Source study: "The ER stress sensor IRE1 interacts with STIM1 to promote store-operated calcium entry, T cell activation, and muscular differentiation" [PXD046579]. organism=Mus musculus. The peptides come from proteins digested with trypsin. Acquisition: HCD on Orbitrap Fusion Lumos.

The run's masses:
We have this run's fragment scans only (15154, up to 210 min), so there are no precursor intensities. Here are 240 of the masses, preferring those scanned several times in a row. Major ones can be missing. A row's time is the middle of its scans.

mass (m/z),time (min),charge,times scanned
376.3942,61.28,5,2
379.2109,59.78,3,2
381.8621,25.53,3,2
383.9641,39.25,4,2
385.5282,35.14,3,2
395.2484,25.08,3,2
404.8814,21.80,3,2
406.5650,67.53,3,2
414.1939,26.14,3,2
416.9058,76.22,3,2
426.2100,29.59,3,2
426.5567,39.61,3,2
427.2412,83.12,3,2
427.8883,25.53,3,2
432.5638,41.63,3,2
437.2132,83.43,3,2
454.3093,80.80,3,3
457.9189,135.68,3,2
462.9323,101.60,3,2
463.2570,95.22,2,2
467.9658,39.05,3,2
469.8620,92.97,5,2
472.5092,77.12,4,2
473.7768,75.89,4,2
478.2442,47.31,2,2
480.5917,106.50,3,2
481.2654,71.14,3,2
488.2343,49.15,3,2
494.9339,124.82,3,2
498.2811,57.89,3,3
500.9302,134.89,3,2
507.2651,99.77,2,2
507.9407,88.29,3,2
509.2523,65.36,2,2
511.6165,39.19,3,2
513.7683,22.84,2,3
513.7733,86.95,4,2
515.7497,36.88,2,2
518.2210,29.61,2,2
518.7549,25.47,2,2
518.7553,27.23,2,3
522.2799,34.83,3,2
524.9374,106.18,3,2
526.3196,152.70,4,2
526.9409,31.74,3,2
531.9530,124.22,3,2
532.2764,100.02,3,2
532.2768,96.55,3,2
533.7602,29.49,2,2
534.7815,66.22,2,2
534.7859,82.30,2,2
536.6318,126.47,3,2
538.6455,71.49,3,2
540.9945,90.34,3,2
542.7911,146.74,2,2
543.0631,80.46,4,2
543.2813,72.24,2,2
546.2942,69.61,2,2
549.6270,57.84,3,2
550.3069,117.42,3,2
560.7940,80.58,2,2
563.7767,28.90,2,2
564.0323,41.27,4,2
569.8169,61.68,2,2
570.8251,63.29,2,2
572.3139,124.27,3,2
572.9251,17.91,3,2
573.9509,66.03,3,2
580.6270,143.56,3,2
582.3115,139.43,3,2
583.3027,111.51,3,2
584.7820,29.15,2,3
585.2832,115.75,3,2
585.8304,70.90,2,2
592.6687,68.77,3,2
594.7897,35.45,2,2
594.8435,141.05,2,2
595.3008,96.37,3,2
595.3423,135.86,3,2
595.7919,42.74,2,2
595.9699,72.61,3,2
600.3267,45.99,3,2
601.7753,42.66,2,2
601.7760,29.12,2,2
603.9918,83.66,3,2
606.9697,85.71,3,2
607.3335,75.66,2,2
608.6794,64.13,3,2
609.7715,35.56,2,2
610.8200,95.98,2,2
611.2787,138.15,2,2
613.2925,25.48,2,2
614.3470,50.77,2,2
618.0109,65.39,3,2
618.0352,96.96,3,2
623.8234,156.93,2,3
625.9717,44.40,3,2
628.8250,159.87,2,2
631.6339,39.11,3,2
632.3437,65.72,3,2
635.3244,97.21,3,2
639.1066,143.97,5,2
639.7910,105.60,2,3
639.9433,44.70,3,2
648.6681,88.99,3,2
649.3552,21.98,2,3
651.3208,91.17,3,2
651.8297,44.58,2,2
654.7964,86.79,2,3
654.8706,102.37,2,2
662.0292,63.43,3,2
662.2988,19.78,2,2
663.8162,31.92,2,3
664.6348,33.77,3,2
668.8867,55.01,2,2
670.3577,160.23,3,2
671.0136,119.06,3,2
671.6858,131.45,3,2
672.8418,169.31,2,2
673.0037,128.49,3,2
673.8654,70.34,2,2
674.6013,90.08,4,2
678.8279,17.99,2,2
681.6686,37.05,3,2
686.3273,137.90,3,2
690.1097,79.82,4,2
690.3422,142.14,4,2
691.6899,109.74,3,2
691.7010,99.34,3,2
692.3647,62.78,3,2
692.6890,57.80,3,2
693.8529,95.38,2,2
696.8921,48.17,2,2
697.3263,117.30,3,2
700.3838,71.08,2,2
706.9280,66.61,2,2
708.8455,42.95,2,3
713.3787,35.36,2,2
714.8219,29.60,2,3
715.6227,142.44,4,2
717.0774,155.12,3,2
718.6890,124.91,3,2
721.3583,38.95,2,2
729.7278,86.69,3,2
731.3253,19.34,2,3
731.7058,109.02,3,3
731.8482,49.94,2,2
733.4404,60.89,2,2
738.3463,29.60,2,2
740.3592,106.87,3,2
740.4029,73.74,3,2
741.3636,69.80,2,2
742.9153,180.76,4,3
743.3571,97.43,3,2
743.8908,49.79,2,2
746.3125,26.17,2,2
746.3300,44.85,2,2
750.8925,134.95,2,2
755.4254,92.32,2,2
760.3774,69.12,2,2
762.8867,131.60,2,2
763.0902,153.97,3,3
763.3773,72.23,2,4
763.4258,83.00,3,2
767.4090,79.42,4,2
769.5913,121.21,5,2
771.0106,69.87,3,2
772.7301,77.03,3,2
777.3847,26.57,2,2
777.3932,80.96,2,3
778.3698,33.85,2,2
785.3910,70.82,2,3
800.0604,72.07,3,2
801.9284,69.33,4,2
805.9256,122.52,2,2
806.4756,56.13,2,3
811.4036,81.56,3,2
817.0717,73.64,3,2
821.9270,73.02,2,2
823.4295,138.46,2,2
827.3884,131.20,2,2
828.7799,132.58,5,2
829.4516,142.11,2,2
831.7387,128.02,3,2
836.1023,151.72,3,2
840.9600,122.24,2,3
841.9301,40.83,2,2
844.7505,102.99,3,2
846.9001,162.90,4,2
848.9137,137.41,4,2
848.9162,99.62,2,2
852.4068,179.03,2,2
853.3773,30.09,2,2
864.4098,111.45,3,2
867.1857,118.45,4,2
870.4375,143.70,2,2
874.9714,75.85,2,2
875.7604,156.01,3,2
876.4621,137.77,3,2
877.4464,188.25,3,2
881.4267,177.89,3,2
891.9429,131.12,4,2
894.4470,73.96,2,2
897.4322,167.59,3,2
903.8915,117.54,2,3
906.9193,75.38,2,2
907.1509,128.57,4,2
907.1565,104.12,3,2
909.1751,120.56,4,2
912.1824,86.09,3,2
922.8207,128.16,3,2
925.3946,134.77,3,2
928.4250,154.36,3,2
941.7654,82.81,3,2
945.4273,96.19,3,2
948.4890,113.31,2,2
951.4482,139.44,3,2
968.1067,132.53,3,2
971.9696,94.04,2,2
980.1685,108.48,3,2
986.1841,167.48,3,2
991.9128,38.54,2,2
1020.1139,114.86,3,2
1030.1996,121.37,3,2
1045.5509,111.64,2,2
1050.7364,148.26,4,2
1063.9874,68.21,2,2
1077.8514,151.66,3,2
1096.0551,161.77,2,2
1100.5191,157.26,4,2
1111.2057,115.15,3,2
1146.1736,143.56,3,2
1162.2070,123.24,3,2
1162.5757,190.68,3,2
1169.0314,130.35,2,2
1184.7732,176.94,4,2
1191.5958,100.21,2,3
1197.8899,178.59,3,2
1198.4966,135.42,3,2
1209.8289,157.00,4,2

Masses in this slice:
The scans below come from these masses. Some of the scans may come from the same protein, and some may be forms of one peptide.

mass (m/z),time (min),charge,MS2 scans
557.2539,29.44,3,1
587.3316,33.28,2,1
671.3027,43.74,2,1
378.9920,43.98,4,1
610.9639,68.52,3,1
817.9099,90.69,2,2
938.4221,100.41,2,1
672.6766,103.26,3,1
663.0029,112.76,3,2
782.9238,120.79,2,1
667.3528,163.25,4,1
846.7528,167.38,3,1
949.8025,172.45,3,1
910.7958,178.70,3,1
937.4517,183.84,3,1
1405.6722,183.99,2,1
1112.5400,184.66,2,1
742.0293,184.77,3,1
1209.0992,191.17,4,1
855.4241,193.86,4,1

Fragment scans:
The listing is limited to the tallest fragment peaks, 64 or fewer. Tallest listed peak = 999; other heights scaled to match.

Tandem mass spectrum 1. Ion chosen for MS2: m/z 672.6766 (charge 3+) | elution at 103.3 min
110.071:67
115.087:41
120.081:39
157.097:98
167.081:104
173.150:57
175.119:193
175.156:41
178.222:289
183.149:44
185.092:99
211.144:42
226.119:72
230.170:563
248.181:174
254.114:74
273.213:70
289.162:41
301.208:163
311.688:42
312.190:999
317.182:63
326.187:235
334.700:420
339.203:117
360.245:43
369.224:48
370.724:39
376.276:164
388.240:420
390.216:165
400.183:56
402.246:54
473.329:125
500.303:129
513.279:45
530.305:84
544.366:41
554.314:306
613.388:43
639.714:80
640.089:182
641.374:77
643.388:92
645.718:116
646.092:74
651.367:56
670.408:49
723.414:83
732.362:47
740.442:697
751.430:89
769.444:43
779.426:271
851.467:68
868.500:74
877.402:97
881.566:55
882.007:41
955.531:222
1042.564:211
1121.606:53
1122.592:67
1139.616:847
Fragment ions: 175.12 -> y(1); 289.16 -> y(2); 402.25 -> y(3); 530.31 -> y(4); 643.39 -> y(5); 740.44 -> y(6); 370.72 -> y(6)^2+; 868.50 -> y(7); 955.53 -> y(8); 1042.56 -> y(9); 1139.62 -> y(10); 301.21 -> b(1); 388.24 -> b(2); 877.40 -> b(6); 513.28 -> y(4)-NH3; 723.41 -> y(6)-NH3; 851.47 -> y(7)-NH3; 1121.61 -> y(10)-H2O; 1122.59 -> y(10)-NH3; 554.31 -> b(4)-H3PO4; 651.37 -> b(5)-H3PO4; 779.43 -> b(6)-H3PO4; 273.21 -> a(1); 360.25 -> a(2); 157.10 -> internal-SP-CO; 167.08 -> internal-SP-H2O; 183.15 -> internal-PL-CO; 185.09 -> internal-SP; 211.14 -> internal-PL; 226.12 -> internal-PQ; 339.20 -> internal-QPL; 400.18 -> internal-QPSS; 230.17 -> intact tag
Proposed sequence: (+229.16)-ASPS(+79.97)PQPSSQPLQINR
Posterior probability: 99%

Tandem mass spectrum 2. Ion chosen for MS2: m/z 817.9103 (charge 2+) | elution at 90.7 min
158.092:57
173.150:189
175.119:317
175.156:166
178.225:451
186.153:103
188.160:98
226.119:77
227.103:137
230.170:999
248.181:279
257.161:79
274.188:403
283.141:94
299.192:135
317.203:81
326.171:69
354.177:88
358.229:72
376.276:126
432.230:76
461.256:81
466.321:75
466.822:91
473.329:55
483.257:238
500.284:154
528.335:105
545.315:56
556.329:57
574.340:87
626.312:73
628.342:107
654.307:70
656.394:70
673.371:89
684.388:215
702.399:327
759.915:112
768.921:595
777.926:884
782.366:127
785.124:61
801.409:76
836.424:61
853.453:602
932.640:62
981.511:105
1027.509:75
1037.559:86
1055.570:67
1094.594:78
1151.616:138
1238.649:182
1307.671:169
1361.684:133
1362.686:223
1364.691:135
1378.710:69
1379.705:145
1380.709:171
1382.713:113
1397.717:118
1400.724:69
Fragment ions: 175.12 -> y(1); 274.19 -> y(2); 500.28 -> y(4); 628.34 -> y(6); 853.45 -> y(8); 981.51 -> y(9); 1094.59 -> y(10); 1151.62 -> y(11); 1238.65 -> y(12); 654.31 -> b(4); 782.37 -> b(5); 158.09 -> y(1)-NH3; 257.16 -> y(2)-NH3; 483.26 -> y(4)-NH3; 836.42 -> y(8)-NH3; 556.33 -> b(4)-H3PO4; 684.39 -> b(5)-H3PO4; 1037.56 -> b(9)-H3PO4; 626.31 -> a(4); 768.92 -> parent-H3PO4^2+; 226.12 -> internal-GAP; 283.14 -> internal-PQG; 326.17 -> internal-PEV; 354.18 -> internal-QPQ; 230.17 -> intact tag
Proposed sequence: (+229.16)-S(+79.97)SGLQPQGAPEVR
Posterior probability: 90%
Could also be: (+229.16)-SS(+79.97)GLQPQGAPEVR (confidence 10%)

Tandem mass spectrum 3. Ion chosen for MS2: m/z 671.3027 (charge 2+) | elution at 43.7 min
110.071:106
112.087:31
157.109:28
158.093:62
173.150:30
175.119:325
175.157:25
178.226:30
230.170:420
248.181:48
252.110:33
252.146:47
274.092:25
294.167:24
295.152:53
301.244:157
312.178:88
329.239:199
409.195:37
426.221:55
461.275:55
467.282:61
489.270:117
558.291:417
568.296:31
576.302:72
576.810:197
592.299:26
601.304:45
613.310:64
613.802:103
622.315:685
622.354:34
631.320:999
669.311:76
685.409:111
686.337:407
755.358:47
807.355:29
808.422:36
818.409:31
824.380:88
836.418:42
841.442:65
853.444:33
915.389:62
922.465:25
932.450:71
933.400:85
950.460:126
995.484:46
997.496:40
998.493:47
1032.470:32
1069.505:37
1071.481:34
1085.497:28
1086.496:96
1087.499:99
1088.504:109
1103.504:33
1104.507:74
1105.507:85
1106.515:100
Fragment ions: 175.12 -> y(1); 312.18 -> y(2); 426.22 -> y(3); 686.34 -> y(5); 329.24 -> b(1); 489.27 -> b(2); 157.11 -> y(1)-H2O; 158.09 -> y(1)-NH3; 294.17 -> y(2)-H2O; 295.15 -> y(2)-NH3; 409.20 -> y(3)-NH3; 669.31 -> y(5)-NH3; 755.36 -> y(6)-H3PO4; 915.39 -> y(7)-H3PO4; 558.29 -> b(3)-H3PO4; 818.41 -> b(5)-H3PO4; 932.45 -> b(6)-H3PO4; 1069.51 -> b(7)-H3PO4; 301.24 -> a(1); 461.28 -> a(2); 622.32 -> parent-H3PO4^2+; 252.11 -> internal-NH; 110.07 -> imm H; 112.09 -> imm R-NH3; 230.17 -> intact tag
Proposed sequence: (+229.16)-VC(+57.02)S(+79.97)PYNHR
Posterior probability: 99%

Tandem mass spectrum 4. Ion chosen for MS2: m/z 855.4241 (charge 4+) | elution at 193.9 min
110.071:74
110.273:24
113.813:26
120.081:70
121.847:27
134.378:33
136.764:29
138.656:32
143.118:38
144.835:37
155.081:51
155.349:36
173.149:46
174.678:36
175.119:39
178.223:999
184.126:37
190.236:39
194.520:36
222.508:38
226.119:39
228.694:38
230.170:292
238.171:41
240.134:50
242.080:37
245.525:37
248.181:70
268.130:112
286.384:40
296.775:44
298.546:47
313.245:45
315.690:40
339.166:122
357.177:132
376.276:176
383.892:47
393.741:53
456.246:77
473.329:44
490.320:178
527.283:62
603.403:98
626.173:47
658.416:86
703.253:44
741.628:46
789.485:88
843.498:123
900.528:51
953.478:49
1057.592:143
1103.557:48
Fragment ions: 376.28 -> y(1); 490.32 -> y(2); 603.40 -> y(3); 789.49 -> y(4); 357.18 -> b(4); 456.25 -> b(5); 527.28 -> b(6); 268.13 -> b(3)-H2O; 339.17 -> b(4)-H2O; 226.12 -> internal-PAG; 230.17 -> intact tag
Proposed sequence: (+42.01)-AATAVAAGTGS(+79.97)PAGTESAEGGPGAAAALELWLNK(+229.16)
Posterior probability: 45%
Could also be: (+42.01)-AATAVAAGTGSPAGTES(+79.97)AEGGPGAAAALELWLNK(+229.16) (confidence 5%)

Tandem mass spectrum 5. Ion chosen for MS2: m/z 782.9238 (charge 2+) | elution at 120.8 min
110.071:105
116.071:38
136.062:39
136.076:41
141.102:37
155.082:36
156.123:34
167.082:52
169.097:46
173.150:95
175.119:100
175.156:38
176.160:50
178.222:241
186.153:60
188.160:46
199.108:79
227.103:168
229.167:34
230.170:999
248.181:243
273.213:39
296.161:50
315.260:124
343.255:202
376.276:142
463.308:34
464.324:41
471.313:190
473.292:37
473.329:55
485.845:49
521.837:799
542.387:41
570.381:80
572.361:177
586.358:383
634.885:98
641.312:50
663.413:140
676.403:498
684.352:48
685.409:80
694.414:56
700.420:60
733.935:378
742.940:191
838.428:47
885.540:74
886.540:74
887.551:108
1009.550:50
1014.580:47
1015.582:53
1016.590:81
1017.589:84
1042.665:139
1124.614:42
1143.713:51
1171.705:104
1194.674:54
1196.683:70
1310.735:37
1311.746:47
Fragment ions: 116.07 -> y(1); 343.26 -> b(1); 471.31 -> b(2); 570.38 -> b(3); 464.32 -> b(4)^2+; 1042.67 -> b(5); 521.84 -> b(5)^2+; 1171.71 -> b(6); 586.36 -> b(6)^2+; 634.89 -> b(7)^2+; 199.11 -> y(2)-H3PO4; 296.16 -> y(3)-H3PO4; 1124.61 -> y(8)-H3PO4; 676.40 -> b(8)-H3PO4^2+; 315.26 -> a(1); 542.39 -> a(3); 1143.71 -> a(6); 733.94 -> parent-H3PO4^2+; 227.10 -> internal-EP; 473.29 -> internal-K(+229.16)D; 572.36 -> internal-VK(+229.16)D; 700.42 -> internal-QVK(+229.16)D; 230.17 -> intact tag
Proposed sequence: (+229.16)-IQVK(+229.16)DEPT(+79.97)P
Posterior probability: 99%

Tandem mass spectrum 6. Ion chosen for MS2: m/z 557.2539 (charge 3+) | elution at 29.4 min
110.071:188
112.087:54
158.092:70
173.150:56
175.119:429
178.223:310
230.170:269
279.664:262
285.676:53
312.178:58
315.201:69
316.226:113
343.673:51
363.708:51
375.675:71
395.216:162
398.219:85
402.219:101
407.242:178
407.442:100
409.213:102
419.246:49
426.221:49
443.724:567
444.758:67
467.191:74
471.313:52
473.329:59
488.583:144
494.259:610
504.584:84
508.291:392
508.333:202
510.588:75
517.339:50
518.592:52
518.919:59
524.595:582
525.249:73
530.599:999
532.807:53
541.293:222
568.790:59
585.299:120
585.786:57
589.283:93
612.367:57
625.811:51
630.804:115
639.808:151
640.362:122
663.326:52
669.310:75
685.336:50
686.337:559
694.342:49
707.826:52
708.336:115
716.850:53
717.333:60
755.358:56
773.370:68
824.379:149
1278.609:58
Against scan 3, the neutral mass is about 328.15 Da heavier. Recurring here: scan 3's y(1), y(2), y(3) and y(5).
Fragment ions: 175.12 -> y(1); 312.18 -> y(2); 426.22 -> y(3); 589.28 -> y(4); 686.34 -> y(5); 343.67 -> y(5)^2+; 402.22 -> b(2); 279.66 -> b(3)^2+; 409.21 -> b(5)^2+; 158.09 -> y(1)-NH3; 669.31 -> y(5)-NH3; 755.36 -> y(6)-H3PO4; 585.79 -> y(9)-H3PO4^2+; 541.29 -> b(3)-NH3; 640.36 -> b(4)-NH3; 443.72 -> b(6)-H3PO4^2+; 630.80 -> b(9)-H3PO4^2+; 524.60 -> parent-H3PO4^3+; 110.07 -> imm H; 112.09 -> imm R-NH3; 230.17 -> intact tag
Proposed sequence: (+229.16)-GDRVC(+57.02)S(+79.97)PYNHR
Posterior probability: 99%

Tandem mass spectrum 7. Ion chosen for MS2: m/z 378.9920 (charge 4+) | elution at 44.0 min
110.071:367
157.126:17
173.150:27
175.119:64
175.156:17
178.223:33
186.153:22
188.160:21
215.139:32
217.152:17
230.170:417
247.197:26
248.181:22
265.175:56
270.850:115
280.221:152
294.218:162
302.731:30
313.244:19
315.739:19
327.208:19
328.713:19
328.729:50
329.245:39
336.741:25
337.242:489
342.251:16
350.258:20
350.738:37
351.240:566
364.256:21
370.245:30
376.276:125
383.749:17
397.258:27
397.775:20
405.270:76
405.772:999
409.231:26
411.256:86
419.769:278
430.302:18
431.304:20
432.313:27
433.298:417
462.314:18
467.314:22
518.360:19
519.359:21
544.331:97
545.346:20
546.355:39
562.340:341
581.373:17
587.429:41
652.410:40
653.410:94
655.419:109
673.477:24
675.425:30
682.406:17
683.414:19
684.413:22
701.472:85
Fragment ions: 376.28 -> y(1); 433.30 -> y(2); 217.15 -> y(2)^2+; 562.34 -> y(3); 675.43 -> y(4); 587.43 -> b(1); 294.22 -> b(1)^2+; 701.47 -> b(2); 351.24 -> b(2)^2+; 419.77 -> b(3)^2+; 544.33 -> y(3)-H2O; 411.26 -> b(3)-NH3^2+; 673.48 -> a(2); 110.07 -> imm H; 230.17 -> intact tag
Proposed sequence: (+229.16)-K(+229.16)NHLEGK(+229.16)
Posterior probability: 99%

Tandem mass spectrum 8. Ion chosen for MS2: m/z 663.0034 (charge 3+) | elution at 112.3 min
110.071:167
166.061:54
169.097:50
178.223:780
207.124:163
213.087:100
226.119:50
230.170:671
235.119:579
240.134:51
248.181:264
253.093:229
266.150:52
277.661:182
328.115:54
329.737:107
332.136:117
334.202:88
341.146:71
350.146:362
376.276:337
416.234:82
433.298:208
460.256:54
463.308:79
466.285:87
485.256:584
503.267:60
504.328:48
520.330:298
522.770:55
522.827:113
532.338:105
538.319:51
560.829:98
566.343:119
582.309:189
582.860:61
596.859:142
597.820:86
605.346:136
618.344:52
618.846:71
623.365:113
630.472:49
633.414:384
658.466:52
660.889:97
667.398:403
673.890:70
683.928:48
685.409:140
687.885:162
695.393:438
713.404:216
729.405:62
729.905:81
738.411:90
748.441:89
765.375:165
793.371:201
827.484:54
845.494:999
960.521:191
Fragment ions: 376.28 -> y(1); 463.31 -> y(2); 520.33 -> y(3); 633.41 -> y(4); 748.44 -> y(5); 845.49 -> y(6); 960.52 -> y(7); 597.82 -> y(9)^2+; 416.23 -> b(2); 793.37 -> b(5); 827.48 -> y(6)-H2O; 485.26 -> b(3)-H3PO4; 582.31 -> b(4)-H3PO4; 695.39 -> b(5)-H3PO4; 522.77 -> b(8)-H3PO4^2+; 765.38 -> a(5); 328.12 -> internal-DPD; 350.15 -> internal-PHD; 110.07 -> imm H; 230.17 -> intact tag
Proposed sequence: (+229.16)-EGS(+79.97)PIPHDPDLGSK(+229.16)
Posterior probability: 99%

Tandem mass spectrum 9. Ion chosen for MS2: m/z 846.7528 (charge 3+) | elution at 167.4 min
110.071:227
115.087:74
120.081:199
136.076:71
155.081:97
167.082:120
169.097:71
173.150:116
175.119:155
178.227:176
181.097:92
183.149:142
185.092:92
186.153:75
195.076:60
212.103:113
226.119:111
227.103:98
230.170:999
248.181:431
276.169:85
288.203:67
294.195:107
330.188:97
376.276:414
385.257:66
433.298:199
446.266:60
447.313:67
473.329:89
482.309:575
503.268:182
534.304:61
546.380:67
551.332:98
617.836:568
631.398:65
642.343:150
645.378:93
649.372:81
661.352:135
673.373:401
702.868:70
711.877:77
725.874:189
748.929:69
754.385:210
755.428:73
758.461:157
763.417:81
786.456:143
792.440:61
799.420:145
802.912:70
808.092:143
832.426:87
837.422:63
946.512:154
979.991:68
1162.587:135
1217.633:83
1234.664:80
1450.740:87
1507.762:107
Fragment ions: 175.12 -> y(1); 288.20 -> y(2); 385.26 -> y(3); 482.31 -> y(4); 330.19 -> b(4)^2+; 1234.66 -> b(9); 617.84 -> b(9)^2+; 661.35 -> b(10)^2+; 1450.74 -> b(11); 725.87 -> b(11)^2+; 1507.76 -> b(12); 754.39 -> b(12)^2+; 802.91 -> b(13)^2+; 551.33 -> y(5)-H3PO4; 276.17 -> y(5)-H3PO4^2+; 642.34 -> b(4)-NH3; 755.43 -> b(5)-NH3; 1217.63 -> b(9)-NH3; 837.42 -> b(14)-H2O^2+; 979.99 -> b(17)-H3PO4^2+; 120.08 -> imm F; 230.17 -> intact tag
Proposed sequence: (+229.16)-TGRDLFSLDSEGPSPTS(+79.97)PPLR
Posterior probability: 80%
Could also be: (+229.16)-TGRDLFSLDSEGPS(+79.97)PTSPPLR (confidence 15%)

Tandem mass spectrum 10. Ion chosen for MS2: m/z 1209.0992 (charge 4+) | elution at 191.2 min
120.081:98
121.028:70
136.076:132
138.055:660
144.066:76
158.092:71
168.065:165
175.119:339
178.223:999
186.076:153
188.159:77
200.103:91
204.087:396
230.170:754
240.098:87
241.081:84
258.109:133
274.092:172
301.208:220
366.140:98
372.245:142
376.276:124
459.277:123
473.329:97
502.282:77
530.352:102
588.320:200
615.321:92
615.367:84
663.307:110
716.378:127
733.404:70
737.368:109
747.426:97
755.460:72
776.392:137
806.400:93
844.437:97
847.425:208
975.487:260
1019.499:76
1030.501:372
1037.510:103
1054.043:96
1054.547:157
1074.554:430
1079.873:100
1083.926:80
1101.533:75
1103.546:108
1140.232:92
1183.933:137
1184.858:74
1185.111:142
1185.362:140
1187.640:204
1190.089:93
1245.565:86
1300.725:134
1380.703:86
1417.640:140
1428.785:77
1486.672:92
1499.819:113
Fragment ions: 175.12 -> y(1); 663.31 -> y(6); 776.39 -> y(7); 847.43 -> y(8); 975.49 -> y(9); 1074.55 -> y(10); 1187.64 -> y(11); 1300.73 -> y(12); 1428.79 -> y(13); 1499.82 -> y(14); 1054.04 -> y(19)^2+; 1380.70 -> y(22)^2+; 301.21 -> b(1); 372.25 -> b(2); 459.28 -> b(3); 588.32 -> b(4); 716.38 -> b(5); 844.44 -> b(6); 1030.50 -> b(8); 1101.53 -> b(9); 1417.64 -> b(13); 1037.51 -> b(17)^2+; 158.09 -> y(1)-NH3; 1486.67 -> b(14)-H2O; 258.11 -> internal-ADA; 136.08 -> imm Y; 230.17 -> intact tag; 1054.55 -> y(19)^2+ isotope
Proposed sequence: (+229.16)-AASEQQADASGGDSPK(+229.16)DES(+79.97)K(+229.16)PPYSYAQLIVQAISSAQDR
Posterior probability: 50%
Could also be: (+229.16)-AASEQQADASGGDSPK(+229.16)DESK(+229.16)PPYS(+79.97)YAQLIVQAISSAQDR (confidence 20%); (+229.16)-AASEQQADASGGDS(+79.97)PK(+229.16)DESK(+229.16)PPYSYAQLIVQAISSAQDR (confidence 15%); (+229.16)-AASEQQADASGGDSPK(+229.16)DESK(+229.16)PPY(+79.97)SYAQLIVQAISSAQDR (confidence 5%)

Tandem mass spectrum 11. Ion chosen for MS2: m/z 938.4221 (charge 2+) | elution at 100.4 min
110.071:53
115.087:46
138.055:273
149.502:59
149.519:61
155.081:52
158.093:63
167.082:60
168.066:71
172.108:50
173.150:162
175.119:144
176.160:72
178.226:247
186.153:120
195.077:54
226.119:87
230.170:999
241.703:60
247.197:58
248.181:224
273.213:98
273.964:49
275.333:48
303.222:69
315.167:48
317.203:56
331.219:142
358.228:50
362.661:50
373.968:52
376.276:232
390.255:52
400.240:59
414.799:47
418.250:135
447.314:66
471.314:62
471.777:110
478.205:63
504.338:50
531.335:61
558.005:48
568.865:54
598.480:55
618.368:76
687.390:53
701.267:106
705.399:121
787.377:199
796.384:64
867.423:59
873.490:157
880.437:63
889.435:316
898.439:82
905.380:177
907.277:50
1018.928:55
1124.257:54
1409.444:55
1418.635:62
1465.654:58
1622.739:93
Fragment ions: 905.38 -> y(8); 331.22 -> b(1); 418.25 -> b(2); 531.34 -> b(3); 618.37 -> b(4); 705.40 -> b(5); 400.24 -> b(2)-H2O; 687.39 -> b(5)-H2O; 873.49 -> b(7)-H3PO4; 787.38 -> b(13)-H3PO4^2+; 303.22 -> a(1); 390.26 -> a(2); 889.44 -> parent-H3PO4^2+; 701.27 -> internal-PGRDC(+57.02)D; 230.17 -> intact tag
Proposed sequence: (+229.16)-TSLSSVS(+79.97)PGRDC(+57.02)DVS
Posterior probability: 98%

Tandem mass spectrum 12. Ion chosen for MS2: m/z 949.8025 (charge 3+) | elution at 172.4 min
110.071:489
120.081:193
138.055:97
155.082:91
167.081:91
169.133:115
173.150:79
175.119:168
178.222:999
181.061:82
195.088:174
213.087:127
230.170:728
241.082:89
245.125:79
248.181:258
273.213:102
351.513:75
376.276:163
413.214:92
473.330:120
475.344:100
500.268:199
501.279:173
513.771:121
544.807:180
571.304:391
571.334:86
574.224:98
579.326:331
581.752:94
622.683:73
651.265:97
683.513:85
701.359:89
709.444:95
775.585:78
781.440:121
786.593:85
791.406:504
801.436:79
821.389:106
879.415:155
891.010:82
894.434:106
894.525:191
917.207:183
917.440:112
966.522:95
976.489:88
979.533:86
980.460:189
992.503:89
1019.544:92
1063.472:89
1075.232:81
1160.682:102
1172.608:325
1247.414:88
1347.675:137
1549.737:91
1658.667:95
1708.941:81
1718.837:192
Fragment ions: 175.12 -> y(1); 501.28 -> y(5); 701.36 -> y(7); 976.49 -> y(9); 1172.61 -> y(11); 1718.84 -> y(17); 879.42 -> b(6); 992.50 -> b(7); 413.21 -> y(4)-NH3; 500.27 -> b(3)-H3PO4; 571.30 -> b(4)-H3PO4; 651.27 -> b(4)-H2O; 781.44 -> b(6)-H3PO4; 894.53 -> b(7)-H3PO4; 544.81 -> b(9)-H3PO4^2+; 110.07 -> imm H; 120.08 -> imm F; 230.17 -> intact tag
Proposed sequence: (+229.16)-S(+79.97)NSAPLIHGLSDSSPVFQAEAPSAR
Posterior probability: 55%
Could also be: (+229.16)-SNS(+79.97)APLIHGLSDSSPVFQAEAPSAR (confidence 35%)

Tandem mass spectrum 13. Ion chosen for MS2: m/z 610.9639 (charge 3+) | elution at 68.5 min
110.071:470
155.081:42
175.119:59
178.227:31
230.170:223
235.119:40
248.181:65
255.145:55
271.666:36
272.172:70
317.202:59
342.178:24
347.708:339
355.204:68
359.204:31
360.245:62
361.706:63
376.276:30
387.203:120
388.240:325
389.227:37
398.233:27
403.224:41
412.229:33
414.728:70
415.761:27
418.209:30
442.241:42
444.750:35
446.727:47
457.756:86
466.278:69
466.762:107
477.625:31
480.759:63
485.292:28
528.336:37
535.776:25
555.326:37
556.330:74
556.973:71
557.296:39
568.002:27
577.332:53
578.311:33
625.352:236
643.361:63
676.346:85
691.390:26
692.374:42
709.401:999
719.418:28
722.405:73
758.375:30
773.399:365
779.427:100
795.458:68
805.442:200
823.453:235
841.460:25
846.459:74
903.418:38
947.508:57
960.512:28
Fragment ions: 175.12 -> y(1); 272.17 -> y(2); 359.20 -> y(3); 676.35 -> y(6); 773.40 -> y(7); 387.20 -> y(7)^2+; 317.20 -> b(1); 388.24 -> b(2); 485.29 -> b(3); 556.33 -> b(4); 255.15 -> y(2)-NH3; 342.18 -> y(3)-NH3; 442.24 -> y(4)-CH4SO; 555.33 -> y(5)-CH4SO; 709.40 -> y(7)-CH4SO; 355.20 -> y(7)-CH4SO^2+; 846.46 -> y(8)-CH4SO; 446.73 -> y(8)-H2O^2+; 947.51 -> y(9)-CH4SO; 625.35 -> b(5)-H3PO4; 722.41 -> b(6)-H3PO4; 823.45 -> b(7)-H3PO4; 903.42 -> b(7)-H2O; 960.51 -> b(8)-H3PO4; 480.76 -> b(8)-H3PO4^2+; 360.25 -> a(2); 528.34 -> a(4); 578.31 -> parent-H3PO4^3+; 155.08 -> internal-PG; 235.12 -> internal-HP; 110.07 -> imm H; 230.17 -> intact tag
Proposed sequence: (+229.16)-SAPAS(+79.97)PTHPGLM(+15.99)SPR
Posterior probability: 90%
Could also be: (+229.16)-SAPASPT(+79.97)HPGLM(+15.99)SPR (confidence 5%)

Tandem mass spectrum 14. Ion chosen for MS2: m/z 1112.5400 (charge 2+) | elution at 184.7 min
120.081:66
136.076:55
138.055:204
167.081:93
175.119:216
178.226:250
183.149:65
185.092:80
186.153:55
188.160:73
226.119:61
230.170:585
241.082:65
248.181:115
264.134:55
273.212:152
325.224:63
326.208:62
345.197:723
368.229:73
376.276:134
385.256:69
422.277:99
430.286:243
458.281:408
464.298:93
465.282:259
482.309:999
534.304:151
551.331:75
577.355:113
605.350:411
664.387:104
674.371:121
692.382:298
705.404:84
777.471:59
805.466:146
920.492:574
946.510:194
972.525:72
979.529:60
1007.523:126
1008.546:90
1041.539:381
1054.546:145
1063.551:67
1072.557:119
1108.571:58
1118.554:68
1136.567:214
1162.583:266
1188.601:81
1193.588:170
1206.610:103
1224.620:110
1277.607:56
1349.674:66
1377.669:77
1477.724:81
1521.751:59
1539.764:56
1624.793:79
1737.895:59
Fragment ions: 175.12 -> y(1); 385.26 -> y(3); 482.31 -> y(4); 345.20 -> b(1); 458.28 -> b(2); 605.35 -> b(3); 692.38 -> b(4); 805.47 -> b(5); 920.49 -> b(6); 1007.52 -> b(7); 1136.57 -> b(8); 1193.59 -> b(9); 1377.67 -> b(11); 368.23 -> y(3)-NH3; 464.30 -> y(4)-H2O; 465.28 -> y(4)-NH3; 551.33 -> y(5)-H3PO4; 1206.61 -> y(12)-H3PO4; 1521.75 -> y(15)-H3PO4; 674.37 -> b(4)-H2O; 1118.55 -> b(8)-H2O; 430.29 -> a(2); 577.36 -> a(3); 664.39 -> a(4); 777.47 -> a(5); 979.53 -> a(7); 1108.57 -> a(8); 1349.67 -> a(11); 1063.55 -> parent-H3PO4^2+; 167.08 -> internal-PS-H2O; 185.09 -> internal-PS; 120.08 -> imm F; 230.17 -> intact tag
Proposed sequence: (+229.16)-DLFSLDSEGPSPTS(+79.97)PPLR
Posterior probability: 95%

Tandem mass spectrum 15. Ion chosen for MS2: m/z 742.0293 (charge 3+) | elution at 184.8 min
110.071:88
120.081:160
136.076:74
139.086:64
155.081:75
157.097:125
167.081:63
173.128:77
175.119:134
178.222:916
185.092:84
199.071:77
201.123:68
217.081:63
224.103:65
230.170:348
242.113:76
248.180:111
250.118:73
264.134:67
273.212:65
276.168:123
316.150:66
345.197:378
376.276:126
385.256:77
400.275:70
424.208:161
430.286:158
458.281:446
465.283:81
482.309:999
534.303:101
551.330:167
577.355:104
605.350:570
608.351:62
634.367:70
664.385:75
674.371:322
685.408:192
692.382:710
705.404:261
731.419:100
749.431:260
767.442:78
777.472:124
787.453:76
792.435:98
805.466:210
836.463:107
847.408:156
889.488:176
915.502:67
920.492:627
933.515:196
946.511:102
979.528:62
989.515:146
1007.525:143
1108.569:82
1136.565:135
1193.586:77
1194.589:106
The same neutral mass as scan 14, in a different charge state and at about the same time. The peaks in common include scan 14's b(5), b(6), b(7), b(8), b(9), y(1), y(3) and y(4).
Fragment ions: 175.12 -> y(1); 385.26 -> y(3); 482.31 -> y(4); 847.41 -> y(7); 424.21 -> y(7)^2+; 345.20 -> b(1); 458.28 -> b(2); 605.35 -> b(3); 692.38 -> b(4); 805.47 -> b(5); 920.49 -> b(6); 1007.53 -> b(7); 1136.57 -> b(8); 1193.59 -> b(9); 465.28 -> y(4)-NH3; 551.33 -> y(5)-H3PO4; 276.17 -> y(5)-H3PO4^2+; 316.15 -> y(5)-H2O^2+; 749.43 -> y(7)-H3PO4; 836.46 -> y(8)-H3PO4; 933.52 -> y(9)-H3PO4; 674.37 -> b(4)-H2O; 787.45 -> b(5)-H2O; 989.52 -> b(7)-H2O; 430.29 -> a(2); 577.36 -> a(3); 664.39 -> a(4); 777.47 -> a(5); 979.53 -> a(7); 1108.57 -> a(8); 155.08 -> internal-GP; 157.10 -> internal-PS-CO; 167.08 -> internal-PS-H2O; 173.13 -> internal-SL-CO; 185.09 -> internal-PS; 199.07 -> internal-SE-H2O; 201.12 -> internal-SL; 217.08 -> internal-SE; 224.10 -> internal-GPS-H2O; 242.11 -> internal-GPS; 120.08 -> imm F; 230.17 -> intact tag; 1194.59 -> b(9) isotope
Proposed sequence: (+229.16)-DLFSLDSEGPSPTS(+79.97)PPLR
Posterior probability: 98%

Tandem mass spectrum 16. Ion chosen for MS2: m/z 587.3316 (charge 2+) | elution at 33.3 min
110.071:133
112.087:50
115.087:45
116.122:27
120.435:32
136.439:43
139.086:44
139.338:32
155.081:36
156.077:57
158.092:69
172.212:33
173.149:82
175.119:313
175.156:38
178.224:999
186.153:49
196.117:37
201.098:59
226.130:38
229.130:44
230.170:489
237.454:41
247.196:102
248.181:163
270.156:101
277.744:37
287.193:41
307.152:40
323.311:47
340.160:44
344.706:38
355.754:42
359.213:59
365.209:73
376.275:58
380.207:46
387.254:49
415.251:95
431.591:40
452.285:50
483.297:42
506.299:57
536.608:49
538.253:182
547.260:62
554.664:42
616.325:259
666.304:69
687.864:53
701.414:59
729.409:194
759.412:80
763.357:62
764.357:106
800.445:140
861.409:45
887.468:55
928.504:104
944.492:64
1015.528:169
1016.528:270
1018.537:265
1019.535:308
Fragment ions: 175.12 -> y(1); 759.41 -> y(7); 380.21 -> y(7)^2+; 887.47 -> y(8); 287.19 -> b(1); 415.25 -> b(2); 616.33 -> b(4); 729.41 -> b(5); 800.45 -> b(6); 928.50 -> b(7); 158.09 -> y(1)-NH3; 229.13 -> y(2)-NH3; 387.25 -> a(2); 701.41 -> a(5); 112.09 -> imm R-NH3; 230.17 -> intact tag
Proposed sequence: (+229.16)-GQSNLAQAR
Posterior probability: 99%

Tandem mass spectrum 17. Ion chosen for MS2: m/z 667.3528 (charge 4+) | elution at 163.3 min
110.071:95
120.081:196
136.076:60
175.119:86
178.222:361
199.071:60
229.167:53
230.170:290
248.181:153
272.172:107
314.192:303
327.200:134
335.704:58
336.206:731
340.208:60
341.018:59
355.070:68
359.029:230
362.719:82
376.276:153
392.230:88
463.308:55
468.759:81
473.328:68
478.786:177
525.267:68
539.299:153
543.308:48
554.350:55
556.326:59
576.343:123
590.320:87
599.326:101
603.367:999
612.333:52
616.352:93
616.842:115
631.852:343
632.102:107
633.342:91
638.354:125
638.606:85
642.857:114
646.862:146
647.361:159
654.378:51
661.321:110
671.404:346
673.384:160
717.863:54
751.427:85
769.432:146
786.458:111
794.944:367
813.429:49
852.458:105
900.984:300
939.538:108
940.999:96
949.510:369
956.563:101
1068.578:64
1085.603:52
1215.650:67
Fragment ions: 175.12 -> y(1); 272.17 -> y(2); 616.35 -> y(5); 786.46 -> y(7); 956.56 -> y(9); 478.79 -> y(9)^2+; 1085.60 -> y(10); 543.31 -> y(10)^2+; 616.84 -> y(11)^2+; 673.38 -> y(12)^2+; 751.43 -> y(14)^2+; 794.94 -> y(15)^2+; 852.46 -> y(16)^2+; 900.98 -> y(17)^2+; 949.51 -> y(18)^2+; 633.34 -> y(18)^3+; 661.32 -> b(10)^2+; 717.86 -> b(11)^2+; 599.33 -> y(5)-NH3; 769.43 -> y(7)-NH3; 939.54 -> y(9)-NH3; 1068.58 -> y(10)-NH3; 1215.65 -> y(11)-NH3; 941.00 -> y(18)-NH3^2+; 671.40 -> b(4)-H3PO4; 336.21 -> b(4)-H3PO4^2+; 612.33 -> b(10)-H3PO4^2+; 642.86 -> parent-H3PO4^4+; 120.08 -> imm F; 230.17 -> intact tag
Proposed sequence: (+229.16)-RTTT(+79.97)PPDSGVLFEGLGISTRPR
Posterior probability: 90%

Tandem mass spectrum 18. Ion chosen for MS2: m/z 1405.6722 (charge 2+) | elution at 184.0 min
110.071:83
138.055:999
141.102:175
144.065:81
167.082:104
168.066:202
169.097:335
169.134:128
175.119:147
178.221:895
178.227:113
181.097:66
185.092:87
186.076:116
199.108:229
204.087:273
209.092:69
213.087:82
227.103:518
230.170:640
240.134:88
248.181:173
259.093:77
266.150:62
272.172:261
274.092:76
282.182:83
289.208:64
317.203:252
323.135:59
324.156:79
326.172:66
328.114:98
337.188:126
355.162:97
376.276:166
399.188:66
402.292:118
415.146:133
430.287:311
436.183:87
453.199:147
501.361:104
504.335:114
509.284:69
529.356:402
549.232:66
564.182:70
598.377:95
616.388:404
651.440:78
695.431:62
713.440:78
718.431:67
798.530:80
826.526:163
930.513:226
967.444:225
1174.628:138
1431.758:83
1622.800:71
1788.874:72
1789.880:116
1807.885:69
Fragment ions: 175.12 -> y(1); 272.17 -> y(2); 317.20 -> b(1); 430.29 -> b(2); 529.36 -> b(3); 616.39 -> b(4); 713.44 -> b(5); 826.53 -> b(6); 509.28 -> y(5)-H3PO4; 967.44 -> y(9)-H3PO4; 1622.80 -> y(16)-H3PO4; 598.38 -> b(4)-H2O; 695.43 -> b(5)-H2O; 289.21 -> a(1); 402.29 -> a(2); 501.36 -> a(3); 798.53 -> a(6); 230.17 -> intact tag
Proposed sequence: (+229.16)-SLVSPIPS(+79.97)PTGTISVPNSC(+57.02)PAS(+79.97)PR
Posterior probability: 85%

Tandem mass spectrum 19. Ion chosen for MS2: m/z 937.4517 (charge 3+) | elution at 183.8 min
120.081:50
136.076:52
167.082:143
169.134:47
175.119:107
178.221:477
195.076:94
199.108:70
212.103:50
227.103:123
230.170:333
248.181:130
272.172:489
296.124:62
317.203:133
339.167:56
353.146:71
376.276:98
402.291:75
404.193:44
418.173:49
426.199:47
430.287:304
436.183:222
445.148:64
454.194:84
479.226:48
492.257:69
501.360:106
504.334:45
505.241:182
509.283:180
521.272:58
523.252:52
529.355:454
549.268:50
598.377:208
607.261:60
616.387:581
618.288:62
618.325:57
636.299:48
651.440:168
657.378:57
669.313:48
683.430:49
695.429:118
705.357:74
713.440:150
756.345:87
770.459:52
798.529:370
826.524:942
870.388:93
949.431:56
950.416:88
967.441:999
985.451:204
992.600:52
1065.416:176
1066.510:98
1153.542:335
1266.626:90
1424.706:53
Same neutral mass as scan 18, at another charge and at about the same time. Shared peaks include scan 18's b(1), b(2), b(3), b(4), b(5), b(6), y(1) and y(2).
Fragment ions: 175.12 -> y(1); 272.17 -> y(2); 607.26 -> y(5); 1065.42 -> y(9); 317.20 -> b(1); 430.29 -> b(2); 529.36 -> b(3); 616.39 -> b(4); 713.44 -> b(5); 826.52 -> b(6); 509.28 -> y(5)-H3PO4; 669.31 -> y(6)-H3PO4; 756.35 -> y(7)-H3PO4; 870.39 -> y(8)-H3PO4; 967.44 -> y(9)-H3PO4; 1066.51 -> y(10)-H3PO4; 1153.54 -> y(11)-H3PO4; 1266.63 -> y(12)-H3PO4; 1424.71 -> y(14)-H3PO4; 598.38 -> b(4)-H2O; 695.43 -> b(5)-H2O; 992.60 -> b(8)-H3PO4; 402.29 -> a(2); 501.36 -> a(3); 798.53 -> a(6); 199.11 -> internal-PT; 212.10 -> internal-PN; 230.17 -> intact tag
Proposed sequence: (+229.16)-SLVSPIPS(+79.97)PTGTISVPNSC(+57.02)PAS(+79.97)PR
Posterior probability: 90%

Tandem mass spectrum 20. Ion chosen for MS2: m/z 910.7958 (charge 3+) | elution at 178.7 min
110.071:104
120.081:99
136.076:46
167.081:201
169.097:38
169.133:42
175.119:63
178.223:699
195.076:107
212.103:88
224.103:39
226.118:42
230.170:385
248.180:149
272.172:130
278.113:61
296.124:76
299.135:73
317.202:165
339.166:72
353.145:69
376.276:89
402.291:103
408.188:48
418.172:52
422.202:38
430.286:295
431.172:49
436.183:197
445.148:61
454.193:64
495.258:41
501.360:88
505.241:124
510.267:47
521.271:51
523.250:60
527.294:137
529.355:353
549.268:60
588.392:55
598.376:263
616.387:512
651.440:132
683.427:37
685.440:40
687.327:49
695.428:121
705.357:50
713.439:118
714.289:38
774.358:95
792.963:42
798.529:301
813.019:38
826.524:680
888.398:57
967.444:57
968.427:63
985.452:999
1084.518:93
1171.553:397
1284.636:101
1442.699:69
Compared with scan 18, this peptide measures about 79.96 Da lighter. Shared peaks include scan 18's b(1), b(2), b(3), b(4), b(5), b(6), y(1) and y(2).
Fragment ions: 175.12 -> y(1); 272.17 -> y(2); 527.29 -> y(5); 687.33 -> y(6); 774.36 -> y(7); 888.40 -> y(8); 985.45 -> y(9); 1084.52 -> y(10); 1171.55 -> y(11); 1284.64 -> y(12); 1442.70 -> y(14); 317.20 -> b(1); 430.29 -> b(2); 529.36 -> b(3); 616.39 -> b(4); 713.44 -> b(5); 826.52 -> b(6); 510.27 -> y(5)-NH3; 967.44 -> y(9)-H2O; 968.43 -> y(9)-NH3; 598.38 -> b(4)-H2O; 695.43 -> b(5)-H2O; 402.29 -> a(2); 501.36 -> a(3); 588.39 -> a(4); 685.44 -> a(5); 798.53 -> a(6); 169.10 -> internal-PA; 212.10 -> internal-PN; 299.14 -> internal-PNS; 230.17 -> intact tag
Proposed sequence: (+229.16)-SLVSPIPS(+79.97)PTGTISVPNSC(+57.02)PASPR
Posterior probability: 95%

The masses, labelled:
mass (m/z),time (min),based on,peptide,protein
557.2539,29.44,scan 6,(+229.16)-GDRVC(+57.02)S(+79.97)PYNHR,Topors
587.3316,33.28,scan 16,(+229.16)-GQSNLAQAR,Igf2bp1
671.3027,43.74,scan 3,(+229.16)-VC(+57.02)S(+79.97)PYNHR,Topors
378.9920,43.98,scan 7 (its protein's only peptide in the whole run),(+229.16)-K(+229.16)NHLEGK(+229.16),Paics (rests on one peptide)
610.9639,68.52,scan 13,(+229.16)-SAPAS(+79.97)PTHPGLM(+15.99)SPR (site uncertain),Foxk1
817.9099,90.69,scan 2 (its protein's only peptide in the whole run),(+229.16)-S(+79.97)SGLQPQGAPEVR (site uncertain),Kif13b (rests on one peptide)
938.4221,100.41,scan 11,(+229.16)-TSLSSVS(+79.97)PGRDC(+57.02)DVS,Topors
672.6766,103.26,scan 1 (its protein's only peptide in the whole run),(+229.16)-ASPS(+79.97)PQPSSQPLQINR,Eml4 (rests on one peptide)
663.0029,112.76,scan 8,(+229.16)-EGS(+79.97)PIPHDPDLGSK(+229.16),Foxk1
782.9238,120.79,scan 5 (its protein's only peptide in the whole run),(+229.16)-IQVK(+229.16)DEPT(+79.97)P,Dhrs13 (rests on one peptide)
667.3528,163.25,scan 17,(+229.16)-RTTT(+79.97)PPDSGVLFEGLGISTRPR,Topors
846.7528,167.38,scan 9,(+229.16)-TGRDLFSLDSEGPSPTS(+79.97)PPLR (site uncertain),Pagr1a
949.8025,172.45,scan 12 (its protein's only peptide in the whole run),(+229.16)-S(+79.97)NSAPLIHGLSDSSPVFQAEAPSAR (site uncertain),Pabir1 (rests on one peptide)
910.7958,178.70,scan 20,(+229.16)-SLVSPIPS(+79.97)PTGTISVPNSC(+57.02)PASPR,Foxk1
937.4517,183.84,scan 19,(+229.16)-SLVSPIPS(+79.97)PTGTISVPNSC(+57.02)PAS(+79.97)PR,Foxk1
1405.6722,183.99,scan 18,(+229.16)-SLVSPIPS(+79.97)PTGTISVPNSC(+57.02)PAS(+79.97)PR,Foxk1
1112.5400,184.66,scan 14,(+229.16)-DLFSLDSEGPSPTS(+79.97)PPLR,Pagr1a
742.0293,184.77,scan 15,(+229.16)-DLFSLDSEGPSPTS(+79.97)PPLR,Pagr1a
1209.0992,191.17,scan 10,(+229.16)-AASEQQADASGGDSPK(+229.16)DES(+79.97)K(+229.16)PPYSYAQLIVQAISSAQDR (site uncertain),Foxk1
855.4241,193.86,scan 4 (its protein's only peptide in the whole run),(+42.01)-AATAVAAGTGS(+79.97)PAGTESAEGGPGAAAALELWLNK(+229.16) (only a guess),"Gga2, if the peptide is right (rests on one peptide)"

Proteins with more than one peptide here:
- Scans 3, 6, 11 and 17: 4 peptides of E3 ubiquitin-protein ligase Topors (Topors, Q80Z37). These scans cover residues 204-225, 580-590 and 1019-1033 of its 1033 residues.
- Scans 8, 10, 13, 18, 19 and 20: 4 peptides of Forkhead box protein K1 (Foxk1, P42128). These scans cover residues 222-245, 272-310, 402-416 and 429-442 of its 719 residues.
- Scans 9, 14 and 15: 2 peptides of PAXIP1-associated glutamate-rich protein 1A (Pagr1a, Q99L02). These scans cover residues 220-240 of its 253 residues.